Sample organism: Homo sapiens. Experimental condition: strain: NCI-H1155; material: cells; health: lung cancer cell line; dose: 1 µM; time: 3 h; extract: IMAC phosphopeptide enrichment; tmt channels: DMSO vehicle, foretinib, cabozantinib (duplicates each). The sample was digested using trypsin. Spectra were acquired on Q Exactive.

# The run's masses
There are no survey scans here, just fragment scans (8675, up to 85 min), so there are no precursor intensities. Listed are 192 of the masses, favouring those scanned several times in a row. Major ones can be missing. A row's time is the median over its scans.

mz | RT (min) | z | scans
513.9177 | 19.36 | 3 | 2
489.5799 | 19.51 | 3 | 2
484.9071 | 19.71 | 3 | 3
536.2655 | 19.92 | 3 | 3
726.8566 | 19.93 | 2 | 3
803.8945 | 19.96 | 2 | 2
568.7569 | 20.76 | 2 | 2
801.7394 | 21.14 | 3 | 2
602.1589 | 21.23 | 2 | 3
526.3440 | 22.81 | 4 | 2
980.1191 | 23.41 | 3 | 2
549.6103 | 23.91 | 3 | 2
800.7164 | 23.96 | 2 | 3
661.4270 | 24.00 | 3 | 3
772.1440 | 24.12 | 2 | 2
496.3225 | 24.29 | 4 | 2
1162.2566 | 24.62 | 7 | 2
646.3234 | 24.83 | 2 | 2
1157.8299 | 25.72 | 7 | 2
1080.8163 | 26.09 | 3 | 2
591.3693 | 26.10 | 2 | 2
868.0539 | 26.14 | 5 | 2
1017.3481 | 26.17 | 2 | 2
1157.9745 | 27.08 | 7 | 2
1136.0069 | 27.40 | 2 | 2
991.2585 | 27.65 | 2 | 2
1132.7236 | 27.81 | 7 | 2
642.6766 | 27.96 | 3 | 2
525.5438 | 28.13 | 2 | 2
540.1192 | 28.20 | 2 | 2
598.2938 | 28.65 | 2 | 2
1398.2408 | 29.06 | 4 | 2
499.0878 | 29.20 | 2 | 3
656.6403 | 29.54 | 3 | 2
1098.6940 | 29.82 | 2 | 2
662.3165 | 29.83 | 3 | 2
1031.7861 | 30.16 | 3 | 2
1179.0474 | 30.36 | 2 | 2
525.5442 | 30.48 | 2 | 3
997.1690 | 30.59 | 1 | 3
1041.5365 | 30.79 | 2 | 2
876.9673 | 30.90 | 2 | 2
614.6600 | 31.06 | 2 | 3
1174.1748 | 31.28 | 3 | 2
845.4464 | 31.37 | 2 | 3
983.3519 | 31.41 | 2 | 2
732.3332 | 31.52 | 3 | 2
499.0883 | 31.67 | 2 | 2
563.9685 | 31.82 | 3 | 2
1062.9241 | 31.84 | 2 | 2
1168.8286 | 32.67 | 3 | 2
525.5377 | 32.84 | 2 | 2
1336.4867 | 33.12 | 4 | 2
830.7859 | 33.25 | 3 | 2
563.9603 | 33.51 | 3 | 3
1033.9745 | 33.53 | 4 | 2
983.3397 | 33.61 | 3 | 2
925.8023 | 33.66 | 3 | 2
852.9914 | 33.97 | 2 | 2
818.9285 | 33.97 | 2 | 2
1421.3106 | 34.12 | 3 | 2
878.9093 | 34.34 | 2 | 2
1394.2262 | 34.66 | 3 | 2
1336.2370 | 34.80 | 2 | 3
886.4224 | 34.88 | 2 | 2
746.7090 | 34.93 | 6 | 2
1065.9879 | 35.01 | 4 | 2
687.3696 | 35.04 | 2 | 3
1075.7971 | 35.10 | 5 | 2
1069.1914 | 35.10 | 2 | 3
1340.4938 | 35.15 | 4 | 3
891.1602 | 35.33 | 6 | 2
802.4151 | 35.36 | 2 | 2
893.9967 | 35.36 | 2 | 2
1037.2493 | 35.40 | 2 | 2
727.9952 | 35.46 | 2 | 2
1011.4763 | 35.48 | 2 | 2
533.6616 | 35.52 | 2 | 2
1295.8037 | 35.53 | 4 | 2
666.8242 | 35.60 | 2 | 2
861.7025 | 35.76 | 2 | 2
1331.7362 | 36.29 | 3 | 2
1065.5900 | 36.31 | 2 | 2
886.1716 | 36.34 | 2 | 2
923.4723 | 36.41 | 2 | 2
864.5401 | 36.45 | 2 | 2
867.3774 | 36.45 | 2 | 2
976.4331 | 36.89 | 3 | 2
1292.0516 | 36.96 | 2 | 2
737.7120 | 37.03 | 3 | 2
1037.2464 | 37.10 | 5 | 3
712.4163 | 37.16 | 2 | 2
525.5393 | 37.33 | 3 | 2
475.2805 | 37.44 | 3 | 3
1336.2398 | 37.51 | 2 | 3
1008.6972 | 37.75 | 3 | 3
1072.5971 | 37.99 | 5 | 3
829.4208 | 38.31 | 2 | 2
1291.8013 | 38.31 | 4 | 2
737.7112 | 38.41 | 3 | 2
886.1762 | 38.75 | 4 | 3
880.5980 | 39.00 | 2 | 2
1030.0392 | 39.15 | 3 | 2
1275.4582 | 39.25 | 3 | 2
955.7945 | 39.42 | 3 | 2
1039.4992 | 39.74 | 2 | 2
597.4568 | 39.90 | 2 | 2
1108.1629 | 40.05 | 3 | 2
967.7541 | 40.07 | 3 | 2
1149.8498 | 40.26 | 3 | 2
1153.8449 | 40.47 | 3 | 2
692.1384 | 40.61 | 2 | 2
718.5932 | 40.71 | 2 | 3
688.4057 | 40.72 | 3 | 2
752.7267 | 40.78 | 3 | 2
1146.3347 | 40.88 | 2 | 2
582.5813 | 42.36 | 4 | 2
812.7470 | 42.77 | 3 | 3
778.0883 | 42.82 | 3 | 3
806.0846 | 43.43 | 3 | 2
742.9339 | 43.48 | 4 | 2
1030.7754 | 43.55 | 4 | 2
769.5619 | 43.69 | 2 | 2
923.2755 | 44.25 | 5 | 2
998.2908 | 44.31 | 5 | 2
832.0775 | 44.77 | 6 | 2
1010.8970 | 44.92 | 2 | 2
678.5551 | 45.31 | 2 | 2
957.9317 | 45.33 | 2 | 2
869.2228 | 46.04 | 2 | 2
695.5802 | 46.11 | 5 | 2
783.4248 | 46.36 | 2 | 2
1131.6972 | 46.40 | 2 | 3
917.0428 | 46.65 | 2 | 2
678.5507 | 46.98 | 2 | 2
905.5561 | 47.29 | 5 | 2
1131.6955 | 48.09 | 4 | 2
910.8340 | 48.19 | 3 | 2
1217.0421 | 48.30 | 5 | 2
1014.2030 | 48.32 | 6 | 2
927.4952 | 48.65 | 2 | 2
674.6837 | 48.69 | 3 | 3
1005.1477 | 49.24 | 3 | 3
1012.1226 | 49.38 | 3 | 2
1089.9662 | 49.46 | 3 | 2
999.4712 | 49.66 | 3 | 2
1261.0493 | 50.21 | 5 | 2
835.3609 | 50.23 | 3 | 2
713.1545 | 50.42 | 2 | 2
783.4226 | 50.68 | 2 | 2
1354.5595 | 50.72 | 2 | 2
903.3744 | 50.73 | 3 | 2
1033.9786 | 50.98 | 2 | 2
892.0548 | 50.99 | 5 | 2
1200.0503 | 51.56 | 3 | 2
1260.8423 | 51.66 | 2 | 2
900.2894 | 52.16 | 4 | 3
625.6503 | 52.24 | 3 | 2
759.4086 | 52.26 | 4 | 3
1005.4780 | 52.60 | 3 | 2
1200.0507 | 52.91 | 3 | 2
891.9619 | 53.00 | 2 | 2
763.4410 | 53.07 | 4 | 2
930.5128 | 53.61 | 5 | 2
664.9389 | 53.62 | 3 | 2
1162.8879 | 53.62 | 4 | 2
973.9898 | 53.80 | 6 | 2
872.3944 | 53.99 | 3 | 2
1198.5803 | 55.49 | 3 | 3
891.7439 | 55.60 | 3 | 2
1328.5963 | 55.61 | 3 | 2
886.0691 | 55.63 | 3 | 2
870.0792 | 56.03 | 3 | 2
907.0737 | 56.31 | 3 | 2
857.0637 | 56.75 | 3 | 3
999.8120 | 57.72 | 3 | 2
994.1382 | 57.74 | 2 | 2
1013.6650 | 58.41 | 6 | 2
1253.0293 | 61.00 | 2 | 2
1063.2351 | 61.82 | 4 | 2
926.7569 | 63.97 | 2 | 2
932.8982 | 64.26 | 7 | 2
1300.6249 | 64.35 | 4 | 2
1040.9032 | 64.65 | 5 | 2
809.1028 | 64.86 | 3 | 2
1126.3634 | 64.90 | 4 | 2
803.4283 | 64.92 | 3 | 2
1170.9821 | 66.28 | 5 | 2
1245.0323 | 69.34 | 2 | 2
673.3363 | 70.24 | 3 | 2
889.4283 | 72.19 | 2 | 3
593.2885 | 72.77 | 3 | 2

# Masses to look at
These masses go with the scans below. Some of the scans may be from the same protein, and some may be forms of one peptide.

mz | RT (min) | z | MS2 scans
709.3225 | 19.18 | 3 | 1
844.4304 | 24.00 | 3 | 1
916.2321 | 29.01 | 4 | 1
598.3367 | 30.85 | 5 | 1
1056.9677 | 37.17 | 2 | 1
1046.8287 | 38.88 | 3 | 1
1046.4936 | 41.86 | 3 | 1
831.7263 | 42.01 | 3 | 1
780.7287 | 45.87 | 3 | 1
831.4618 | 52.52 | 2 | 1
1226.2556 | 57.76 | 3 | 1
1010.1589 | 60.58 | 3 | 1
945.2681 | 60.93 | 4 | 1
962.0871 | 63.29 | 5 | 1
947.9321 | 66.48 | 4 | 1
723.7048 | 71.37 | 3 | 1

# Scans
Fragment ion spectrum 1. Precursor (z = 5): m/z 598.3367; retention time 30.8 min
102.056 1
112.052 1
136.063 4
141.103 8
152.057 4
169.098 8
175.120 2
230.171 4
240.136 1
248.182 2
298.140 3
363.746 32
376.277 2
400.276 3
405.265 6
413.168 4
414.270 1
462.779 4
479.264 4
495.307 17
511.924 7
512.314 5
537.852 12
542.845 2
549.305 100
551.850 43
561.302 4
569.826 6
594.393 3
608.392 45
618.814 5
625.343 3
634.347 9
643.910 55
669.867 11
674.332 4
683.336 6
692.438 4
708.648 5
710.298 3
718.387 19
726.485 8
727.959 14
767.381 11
Peak identities: 102.056 imm. E, 141.103 int(AP-CO), 169.098 int(AP), 230.171 tag ion, 240.136 int(APA), 298.140 int(PAE), 363.746 y4^2, 376.277 y1, 405.265 y5-H3PO4^2, 413.168 int(PAED), 462.779 y6-H3PO4^2, 495.307 b5^2, 511.924 y11^3, 512.314 y7-H3PO4^2, 542.845 b6-H2O^2, 551.850 b6^2, 561.302 y7^2, 569.826 y8-H3PO4^2, 608.392 b7^2, 618.814 y8^2, 634.347 y9-H3PO4^2, 643.910 b8^2, 669.867 y10-H3PO4^2, 674.332 y9-H2O^2, 683.336 y9^2, 692.438 b9^2, 718.387 y11-H3PO4^2, 726.485 y4, 727.959 b10^2, 767.381 y11^2
Matches: {"[TMT6plex]-VK[TMT6plex]ESSIIAPAPAEDVDT[Phospho]PPRK[TMT6plex]": 0.99}

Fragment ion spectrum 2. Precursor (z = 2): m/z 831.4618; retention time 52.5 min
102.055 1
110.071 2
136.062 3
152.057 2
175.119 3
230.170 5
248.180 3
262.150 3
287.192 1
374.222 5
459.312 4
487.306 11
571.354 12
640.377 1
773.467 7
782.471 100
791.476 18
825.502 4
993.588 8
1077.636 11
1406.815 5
Peak identities: 175.119 y1, 230.170 tag ion, 262.150 y2, 287.192 b1, 374.222 b2, 459.312 a3, 487.306 b3, 571.354 y5, 640.377 y6-H3PO4, 782.471 parent-H3PO4^2, 825.502 b6, 993.588 b8-H3PO4, 1077.636 y10-H3PO4
Matches: {"[TMT6plex]-GSLPQLVS[Phospho]PIVSR": 0.99}

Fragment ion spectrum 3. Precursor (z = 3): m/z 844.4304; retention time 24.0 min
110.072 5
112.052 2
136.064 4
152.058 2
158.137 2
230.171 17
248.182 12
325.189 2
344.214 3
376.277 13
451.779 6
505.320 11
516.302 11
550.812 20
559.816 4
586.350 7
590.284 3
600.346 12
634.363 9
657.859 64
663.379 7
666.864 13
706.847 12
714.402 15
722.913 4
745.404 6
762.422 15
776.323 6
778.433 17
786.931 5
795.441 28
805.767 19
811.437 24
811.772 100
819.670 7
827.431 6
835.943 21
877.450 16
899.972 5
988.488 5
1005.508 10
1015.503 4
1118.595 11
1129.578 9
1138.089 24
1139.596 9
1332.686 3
Peak identities: 230.171 tag ion, 344.214 b1, 376.277 y1, 451.779 b4^2, 505.320 y2, 516.302 b5^2, 550.812 b6-H3PO4^2, 600.346 b7-H3PO4^2, 634.363 y3, 657.859 b8-H3PO4^2, 706.847 b8^2, 714.402 b9-H3PO4^2, 762.422 y4, 778.433 b10-H3PO4^2, 811.437 parent-H3PO4^3, 811.772 parent-H3PO4^3 M+1, 835.943 b11-H3PO4^2, 877.450 y5, 899.972 b12-H3PO4^2, 988.488 y6-NH3, 1005.508 y6, 1118.595 y7, 1332.686 y9
Matches: {"[TMT6plex]-NK[TMT6plex]SNES[Phospho]VDIQDQEEK[TMT6plex] isolated at M+1": 0.99}

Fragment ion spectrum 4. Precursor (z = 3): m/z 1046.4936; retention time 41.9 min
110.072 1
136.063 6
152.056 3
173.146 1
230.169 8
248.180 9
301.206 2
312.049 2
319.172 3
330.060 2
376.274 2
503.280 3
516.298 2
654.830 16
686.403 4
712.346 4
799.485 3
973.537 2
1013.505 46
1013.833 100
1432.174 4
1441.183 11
Peak identities: 230.169 tag ion, 301.206 b1, 319.172 y3, 503.280 y7^2, 516.298 b3, 654.830 y10^2, 686.403 b5, 712.346 y11^2, 799.485 b6
Matches: {"[TMT6plex]-ASQGLLSSIENSES[Phospho]DSSEAK[TMT6plex]EEGSR isolated at M+2": 0.35, "[TMT6plex]-ASQGLLSSIENS[Phospho]ESDSSEAK[TMT6plex]EEGSR isolated at M+2": 0.25, "[TMT6plex]-ASQGLLSSIEN[Deamidated]S[Phospho]ESDSSEAK[TMT6plex]EEGSR isolated at M+1": 0.10, "[TMT6plex]-ASQGLLS[Phospho]SIENSESDSSEAK[TMT6plex]EEGSR isolated at M+2": 0.10}

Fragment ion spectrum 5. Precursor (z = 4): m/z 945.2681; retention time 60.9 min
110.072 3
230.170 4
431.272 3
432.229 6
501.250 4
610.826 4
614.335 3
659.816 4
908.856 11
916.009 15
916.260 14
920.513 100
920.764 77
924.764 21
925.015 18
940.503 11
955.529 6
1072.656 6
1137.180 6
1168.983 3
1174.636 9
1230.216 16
Peak identities: 110.072 imm. H, 230.170 tag ion, 431.272 y5^2, 432.229 b2, 501.250 b3-H3PO4, 610.826 b9-H3PO4^2, 614.335 b4-H3PO4, 659.816 b9^2, 908.856 y18^3, 955.529 b7-H3PO4, 1072.656 y14^2, 1137.180 y15^2, 1230.216 y16^2
Matches: {"[TMT6plex]-SDS[Phospho]LILDHQWELEK[TMT6plex]LSLLQEVEK[TMT6plex]TR isolated at M+1": 0.85}

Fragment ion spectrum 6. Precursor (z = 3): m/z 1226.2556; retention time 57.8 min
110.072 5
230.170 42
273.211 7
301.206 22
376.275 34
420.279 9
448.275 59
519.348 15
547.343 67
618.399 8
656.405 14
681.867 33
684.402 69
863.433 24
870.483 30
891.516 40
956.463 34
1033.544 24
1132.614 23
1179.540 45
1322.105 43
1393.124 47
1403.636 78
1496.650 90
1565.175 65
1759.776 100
Peak identities: 110.072 imm. H, 230.170 tag ion, 273.211 a1, 301.206 b1, 376.275 y1, 420.279 a2, 448.275 b2, 519.348 a3, 547.343 b3, 618.399 y3, 656.405 a4, 681.867 y10^2, 684.402 b4, 863.433 y13^2, 870.483 b5, 891.516 y6, 956.463 y15^2, 1033.544 b6, 1132.614 b7, 1179.540 y19^2, 1322.105 y22^2, 1393.124 b22^2, 1403.636 y23^2
Matches: {"[TMT6plex]-AFVHWYVGEGMEEGEFSEAREDMAALEK[TMT6plex] isolated at M+1": 0.99}

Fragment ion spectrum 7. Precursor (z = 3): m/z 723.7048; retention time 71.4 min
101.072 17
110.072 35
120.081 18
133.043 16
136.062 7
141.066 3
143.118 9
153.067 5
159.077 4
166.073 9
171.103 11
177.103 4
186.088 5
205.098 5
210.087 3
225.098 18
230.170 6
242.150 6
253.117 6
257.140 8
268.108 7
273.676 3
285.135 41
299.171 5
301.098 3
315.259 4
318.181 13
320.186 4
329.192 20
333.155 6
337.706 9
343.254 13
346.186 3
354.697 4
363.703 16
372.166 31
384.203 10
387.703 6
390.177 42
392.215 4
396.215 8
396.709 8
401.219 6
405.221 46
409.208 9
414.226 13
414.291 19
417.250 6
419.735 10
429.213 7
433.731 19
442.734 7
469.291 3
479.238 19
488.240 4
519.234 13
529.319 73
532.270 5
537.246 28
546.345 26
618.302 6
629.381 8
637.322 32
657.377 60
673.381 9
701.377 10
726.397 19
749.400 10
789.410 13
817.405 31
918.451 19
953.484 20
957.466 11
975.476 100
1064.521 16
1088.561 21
Peak identities: 101.072 imm. Q, 110.072 imm. H, 120.081 imm. F, 133.043 imm. C(cam), 141.066 int(TG-H2O), 159.077 int(TG), 177.103 int(GF-CO), 186.088 int(QG), 205.098 int(GF), 225.098 int(HS), 230.170 tag ion, 242.150 int(LQ), 253.117 y2, 257.140 int(FH-CO), 285.135 int(FH), 299.171 int(GLQ), 315.259 a1, 318.181 int(GFL), 333.155 int(QGF), 343.254 b1, 372.166 y3-H2O, 384.203 int(VFH), 390.177 y3, 414.291 b2, 417.250 int(GFLV), 519.234 y4-H2O, 529.319 b3, 532.270 y9-H2O^2, 537.246 y4, 618.302 y5-H2O, 629.381 a4, 657.377 b4, 749.400 y6, 789.410 a5, 817.405 b5, 918.451 b6, 953.484 y8, 957.466 b7-H2O, 975.476 b7, 1064.521 y9-NH3, 1088.561 b8
Matches: {"[TMT6plex]-LADQC[Carbamidomethyl]TGLQGFLVFHSF": 0.99}

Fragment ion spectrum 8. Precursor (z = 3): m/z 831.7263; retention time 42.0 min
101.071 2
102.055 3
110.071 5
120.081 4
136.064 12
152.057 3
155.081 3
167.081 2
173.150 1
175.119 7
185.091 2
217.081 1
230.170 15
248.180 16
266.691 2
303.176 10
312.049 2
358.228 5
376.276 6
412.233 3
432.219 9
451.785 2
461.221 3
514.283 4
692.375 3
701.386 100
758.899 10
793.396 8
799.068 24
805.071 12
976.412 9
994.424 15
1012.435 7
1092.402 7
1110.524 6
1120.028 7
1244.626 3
Peak identities: 101.071 imm. Q, 102.055 imm. E, 175.119 y1, 217.081 int(TD), 230.170 tag ion, 303.176 y2, 358.228 b1, 432.219 y3, 514.283 b3-H3PO4, 692.375 y9-H2O^2, 701.386 y9^2, 758.899 y10^2, 799.068 parent-H3PO4^3, 994.424 b7-H3PO4, 1092.402 b7
Matches: {"[TMT6plex]-QSS[Phospho]SYDDPWK[TMT6plex]ITDEQR": 0.40, "[TMT6plex]-QS[Phospho]SSYDDPWK[TMT6plex]ITDEQR": 0.30, "[TMT6plex]-QSSS[Phospho]YDDPWK[TMT6plex]ITDEQR": 0.15}
The doubt is over which residue is modified.

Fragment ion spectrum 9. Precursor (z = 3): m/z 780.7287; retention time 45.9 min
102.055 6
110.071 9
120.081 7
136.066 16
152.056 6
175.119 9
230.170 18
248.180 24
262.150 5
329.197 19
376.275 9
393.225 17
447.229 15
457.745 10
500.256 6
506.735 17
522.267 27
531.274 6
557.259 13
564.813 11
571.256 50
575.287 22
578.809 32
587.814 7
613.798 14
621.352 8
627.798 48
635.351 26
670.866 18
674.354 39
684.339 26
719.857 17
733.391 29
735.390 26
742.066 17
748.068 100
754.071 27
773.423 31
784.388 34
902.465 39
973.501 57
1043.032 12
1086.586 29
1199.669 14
Peak identities: 102.055 imm. E, 175.119 y1, 230.170 tag ion, 262.150 y2, 329.197 b4-H3PO4^2, 393.225 b5-H3PO4^2, 447.229 y4, 457.745 b6-H3PO4^2, 506.735 b6^2, 522.267 b7-H3PO4^2, 571.256 b7^2, 575.287 y5, 578.809 b8-H3PO4^2, 627.798 b8^2, 635.351 b9-H3PO4^2, 670.866 b10-H3PO4^2, 674.354 y6, 684.339 b9^2, 719.857 b10^2, 735.390 b11-H3PO4^2, 748.068 parent-H3PO4^3, 773.423 y7, 902.465 y8, 973.501 y9, 1086.586 y10, 1199.669 y11
Matches: {"[TMT6plex]-T[Phospho]RTSQEELLAEVVQGQSR": 0.45, "[TMT6plex]-TRTS[Phospho]QEELLAEVVQGQSR": 0.40, "[TMT6plex]-TRT[Phospho]SQEELLAEVVQGQSR": 0.10}
The doubt is over which residue is modified.

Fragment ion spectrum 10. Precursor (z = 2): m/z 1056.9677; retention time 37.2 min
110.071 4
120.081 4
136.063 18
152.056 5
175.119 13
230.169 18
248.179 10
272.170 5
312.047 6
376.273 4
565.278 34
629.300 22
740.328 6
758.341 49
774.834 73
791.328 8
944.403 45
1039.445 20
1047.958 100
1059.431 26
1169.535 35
Peak identities: 120.081 imm. F, 175.119 y1, 230.169 tag ion, 565.278 b3, 629.300 y5, 740.328 y6-H2O, 758.341 y6, 774.834 y13^2, 944.403 y8, 1047.958 parent-H2O^2, 1059.431 y9, 1169.535 b8
Matches: {"[TMT6plex]-YGDFRADDADEFGYSR": 0.90}

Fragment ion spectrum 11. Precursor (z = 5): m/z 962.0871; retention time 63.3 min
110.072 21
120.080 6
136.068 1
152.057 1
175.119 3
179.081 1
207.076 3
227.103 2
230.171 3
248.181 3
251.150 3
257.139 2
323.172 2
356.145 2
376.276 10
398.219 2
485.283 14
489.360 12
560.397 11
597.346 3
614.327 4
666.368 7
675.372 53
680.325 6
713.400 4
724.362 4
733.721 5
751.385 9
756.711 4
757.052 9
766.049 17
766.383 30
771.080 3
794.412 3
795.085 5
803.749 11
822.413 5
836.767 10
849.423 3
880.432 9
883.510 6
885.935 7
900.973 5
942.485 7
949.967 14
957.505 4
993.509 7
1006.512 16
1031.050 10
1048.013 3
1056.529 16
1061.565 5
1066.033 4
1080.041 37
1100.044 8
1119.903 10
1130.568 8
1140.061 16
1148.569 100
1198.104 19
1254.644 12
Peak identities: none made
Matches: no confident match

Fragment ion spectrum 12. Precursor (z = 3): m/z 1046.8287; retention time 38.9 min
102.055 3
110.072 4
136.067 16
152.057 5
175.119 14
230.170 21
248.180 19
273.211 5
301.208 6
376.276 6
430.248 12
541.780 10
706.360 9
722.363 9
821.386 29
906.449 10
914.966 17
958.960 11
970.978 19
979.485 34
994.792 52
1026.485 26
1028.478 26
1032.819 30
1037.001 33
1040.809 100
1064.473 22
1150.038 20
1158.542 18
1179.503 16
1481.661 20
Peak identities: 102.055 imm. E, 175.119 y1, 230.170 tag ion, 273.211 a1, 301.208 b1, 430.248 b2, 541.780 y9^2, 706.360 b4, 722.363 y6, 821.386 b5, 906.449 y15-NH3^2, 914.966 y15^2, 970.978 y16-NH3^2, 979.485 y16^2, 1028.478 y17-NH3^2, 1037.001 y17^2, 1064.473 b7, 1150.038 y19-NH3^2, 1158.542 y19^2, 1179.503 b8
Matches: {"[TMT6plex]-AEFEDQDDEARVQYEGFRPGMYVR isolated at M+2": 0.90}

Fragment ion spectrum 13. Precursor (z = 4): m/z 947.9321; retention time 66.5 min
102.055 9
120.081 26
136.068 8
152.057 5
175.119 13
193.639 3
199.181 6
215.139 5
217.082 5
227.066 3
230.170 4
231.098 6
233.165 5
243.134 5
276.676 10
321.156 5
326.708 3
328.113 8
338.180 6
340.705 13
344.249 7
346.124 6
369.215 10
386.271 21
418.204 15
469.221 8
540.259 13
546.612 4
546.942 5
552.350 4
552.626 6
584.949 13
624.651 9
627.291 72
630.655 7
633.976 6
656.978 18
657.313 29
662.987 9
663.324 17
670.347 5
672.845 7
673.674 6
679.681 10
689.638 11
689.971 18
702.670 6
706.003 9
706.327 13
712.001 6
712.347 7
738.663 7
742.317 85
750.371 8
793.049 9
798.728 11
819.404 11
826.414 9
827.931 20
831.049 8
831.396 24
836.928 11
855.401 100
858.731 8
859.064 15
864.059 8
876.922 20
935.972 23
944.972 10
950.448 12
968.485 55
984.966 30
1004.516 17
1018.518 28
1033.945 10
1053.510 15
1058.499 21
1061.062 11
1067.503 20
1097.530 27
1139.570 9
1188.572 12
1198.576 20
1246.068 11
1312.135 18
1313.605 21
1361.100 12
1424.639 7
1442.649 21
Peak identities: 102.055 imm. E, 120.081 imm. F, 175.119 y1, 193.639 b1^2, 215.139 int(IE-CO), 217.082 int(DT), 230.170 tag ion, 231.098 int(TE), 243.134 int(IE), 276.676 b3-H3PO4^2, 321.156 y2-NH3, 328.113 int(EDT-H2O), 338.180 y2, 340.705 b4-H3PO4^2, 346.124 int(EDT), 369.215 b5-H3PO4^2, 386.271 b1, 418.204 b5^2, 469.221 y3, 540.259 y4, 552.350 b3-H3PO4, 627.291 y5, 742.317 y6, 819.404 b13-H3PO4^2, 855.401 y7, 876.922 b14-H3PO4^2, 950.448 b15-H3PO4^2, 968.485 y8, 1033.945 b16-H2O^2, 1067.503 b17-H3PO4^2, 1097.530 y9, 1188.572 b19-H3PO4^2, 1198.576 y10, 1313.605 y11, 1424.639 y12-H2O, 1442.649 y12
Matches: {"[TMT6plex]-RPS[Phospho]QGPPARS[Phospho]PSQDFSFIEDTEILDSAMYR isolated at M+2": 0.85, "[TMT6plex]-RPS[Phospho]QGPPARSPS[Phospho]QDFSFIEDTEILDSAMYR isolated at M+2": 0.15}
The doubt is over which residue is modified.

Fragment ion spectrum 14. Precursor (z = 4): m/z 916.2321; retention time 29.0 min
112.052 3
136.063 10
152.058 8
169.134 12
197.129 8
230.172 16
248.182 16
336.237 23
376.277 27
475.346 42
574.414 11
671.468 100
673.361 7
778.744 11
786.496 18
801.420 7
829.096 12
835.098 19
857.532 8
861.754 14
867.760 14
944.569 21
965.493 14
Peak identities: 169.134 int(PV-CO), 197.129 int(PV), 230.172 tag ion, 336.237 y4^2, 376.277 y1, 475.346 y2, 574.414 y3, 671.468 y4, 786.496 y5, 857.532 y6, 944.569 y7
Matches: {"[TMT6plex]-EK[TMT6plex]EEETK[TMT6plex]TS[Phospho]NGDLSDSTVSADPVVK[TMT6plex]": 0.20, "[TMT6plex]-EK[TMT6plex]EEETK[TMT6plex]TSNGDLS[Phospho]DSTVSADPVVK[TMT6plex]": 0.20, "[TMT6plex]-EK[TMT6plex]EEETK[TMT6plex]TSNGDLSDS[Phospho]TVSADPVVK[TMT6plex]": 0.20, "[TMT6plex]-EK[TMT6plex]EEETK[TMT6plex]T[Phospho]SNGDLSDSTVSADPVVK[TMT6plex]": 0.10}
The doubt is over which residue is modified.

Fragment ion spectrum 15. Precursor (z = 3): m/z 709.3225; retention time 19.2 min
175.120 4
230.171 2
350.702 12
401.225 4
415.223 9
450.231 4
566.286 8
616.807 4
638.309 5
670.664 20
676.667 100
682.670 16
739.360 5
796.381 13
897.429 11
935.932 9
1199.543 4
Peak identities: 175.120 y1, 230.171 tag ion, 350.702 b5-H3PO4^2, 415.223 b6-H3PO4^2, 450.231 y4, 566.286 b9-H3PO4^2, 616.807 b10-H3PO4^2, 638.309 y6, 676.667 parent-H3PO4^3, 739.360 y7, 796.381 y8, 897.429 y9, 1199.543 y12
Matches: {"[TMT6plex]-S[Phospho]RTGSESSQTGTSTTSSR": 0.45, "[TMT6plex]-SRTGS[Phospho]ESSQTGTSTTSSR": 0.30, "[TMT6plex]-SRT[Phospho]GSESSQTGTSTTSSR": 0.15}
The doubt is over which residue is modified.

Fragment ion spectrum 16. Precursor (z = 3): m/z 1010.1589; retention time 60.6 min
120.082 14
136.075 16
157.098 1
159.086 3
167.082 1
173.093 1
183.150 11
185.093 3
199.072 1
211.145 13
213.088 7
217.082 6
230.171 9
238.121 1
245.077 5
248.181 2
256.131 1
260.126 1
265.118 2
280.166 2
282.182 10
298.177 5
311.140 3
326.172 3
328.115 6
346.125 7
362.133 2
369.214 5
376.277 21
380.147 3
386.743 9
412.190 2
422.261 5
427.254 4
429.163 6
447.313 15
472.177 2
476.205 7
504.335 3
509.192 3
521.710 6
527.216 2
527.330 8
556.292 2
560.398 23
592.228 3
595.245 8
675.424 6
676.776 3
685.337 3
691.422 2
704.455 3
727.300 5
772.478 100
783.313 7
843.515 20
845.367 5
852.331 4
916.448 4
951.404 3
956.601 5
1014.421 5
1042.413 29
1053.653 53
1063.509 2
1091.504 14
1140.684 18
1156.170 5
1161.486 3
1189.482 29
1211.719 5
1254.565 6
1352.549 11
Peak identities: 120.082 imm. F, 136.075 imm. Y, 230.171 tag ion, 376.277 y1, 412.190 int(FYT), 1014.421 a7, 1042.413 b7, 1091.504 b8-H3PO4, 1161.486 a8, 1189.482 b8, 1254.565 b9-H3PO4, 1352.549 b9
Matches: {"[TMT6plex]-EMNDAAT[Phospho]FYTNRVLK[TMT6plex]DY[Phospho]K[TMT6plex] isolated at M+2": 0.25, "[TMT6plex]-EMNDAAT[Phospho]FYTN[Deamidated]RVLK[TMT6plex]DY[Phospho]K[TMT6plex] isolated at M+1": 0.10}
A deamidated peptide is hard to tell from a heavier isotope of the unmodified one.

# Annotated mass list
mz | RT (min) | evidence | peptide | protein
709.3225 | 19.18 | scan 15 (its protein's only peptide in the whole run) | [TMT6plex]-S[Phospho]RTGSESSQTGTSTTSSR (site uncertain) | EIF4B (rests on one peptide)
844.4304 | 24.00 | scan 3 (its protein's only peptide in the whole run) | [TMT6plex]-NK[TMT6plex]SNES[Phospho]VDIQDQEEK[TMT6plex] isolated at M+1 | RIF1 (rests on one peptide)
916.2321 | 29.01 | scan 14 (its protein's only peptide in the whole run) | [TMT6plex]-EK[TMT6plex]EEETK[TMT6plex]TS[Phospho]NGDLSDSTVSADPVVK[TMT6plex] (only a guess) | WASHC4, if the peptide is right (rests on one peptide)
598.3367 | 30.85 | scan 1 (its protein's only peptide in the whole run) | [TMT6plex]-VK[TMT6plex]ESSIIAPAPAEDVDT[Phospho]PPRK[TMT6plex] | EZH2 (rests on one peptide)
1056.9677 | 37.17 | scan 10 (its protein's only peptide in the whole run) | [TMT6plex]-YGDFRADDADEFGYSR | SND1 (rests on one peptide)
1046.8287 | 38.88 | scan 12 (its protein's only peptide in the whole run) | [TMT6plex]-AEFEDQDDEARVQYEGFRPGMYVR isolated at M+2 | BMS1 (rests on one peptide)
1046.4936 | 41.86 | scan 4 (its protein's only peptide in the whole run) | [TMT6plex]-ASQGLLSSIENSES[Phospho]DSSEAK[TMT6plex]EEGSR isolated at M+2 (only a guess) | RIF1, if the peptide is right (rests on one peptide)
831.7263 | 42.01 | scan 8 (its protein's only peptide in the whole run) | [TMT6plex]-QSS[Phospho]SYDDPWK[TMT6plex]ITDEQR (site uncertain) | REPS1 (rests on one peptide)
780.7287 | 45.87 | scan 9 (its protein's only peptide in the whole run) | [TMT6plex]-T[Phospho]RTSQEELLAEVVQGQSR (site uncertain) | ZC3H14 (rests on one peptide)
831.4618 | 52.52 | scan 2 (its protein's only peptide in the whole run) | [TMT6plex]-GSLPQLVS[Phospho]PIVSR | MPDZ (rests on one peptide)
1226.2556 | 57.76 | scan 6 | [TMT6plex]-AFVHWYVGEGMEEGEFSEAREDMAALEK[TMT6plex] isolated at M+1 | TUBA1A (or a close relative)
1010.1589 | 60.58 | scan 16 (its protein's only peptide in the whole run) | [TMT6plex]-EMNDAAT[Phospho]FYTNRVLK[TMT6plex]DY[Phospho]K[TMT6plex] isolated at M+2 (only a guess) | CAP2, if the peptide is right (rests on one peptide)
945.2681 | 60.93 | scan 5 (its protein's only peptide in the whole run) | [TMT6plex]-SDS[Phospho]LILDHQWELEK[TMT6plex]LSLLQEVEK[TMT6plex]TR isolated at M+1 | KIF1A (rests on one peptide)
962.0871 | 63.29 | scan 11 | unassigned | -
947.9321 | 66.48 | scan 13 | [TMT6plex]-RPS[Phospho]QGPPARS[Phospho]PSQDFSFIEDTEILDSAMYR isolated at M+2 (site uncertain) | TNKS1BP1
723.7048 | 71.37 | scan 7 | [TMT6plex]-LADQC[Carbamidomethyl]TGLQGFLVFHSF | TUBA1A (or a close relative)

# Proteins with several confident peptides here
- Scans 6 and 7: 2 peptides of Tubulin alpha-1A chain (TUBA1A, Q71U36). These scans cover residues 125-141 and 403-430 of its 451 residues. Each could also come from a close relative.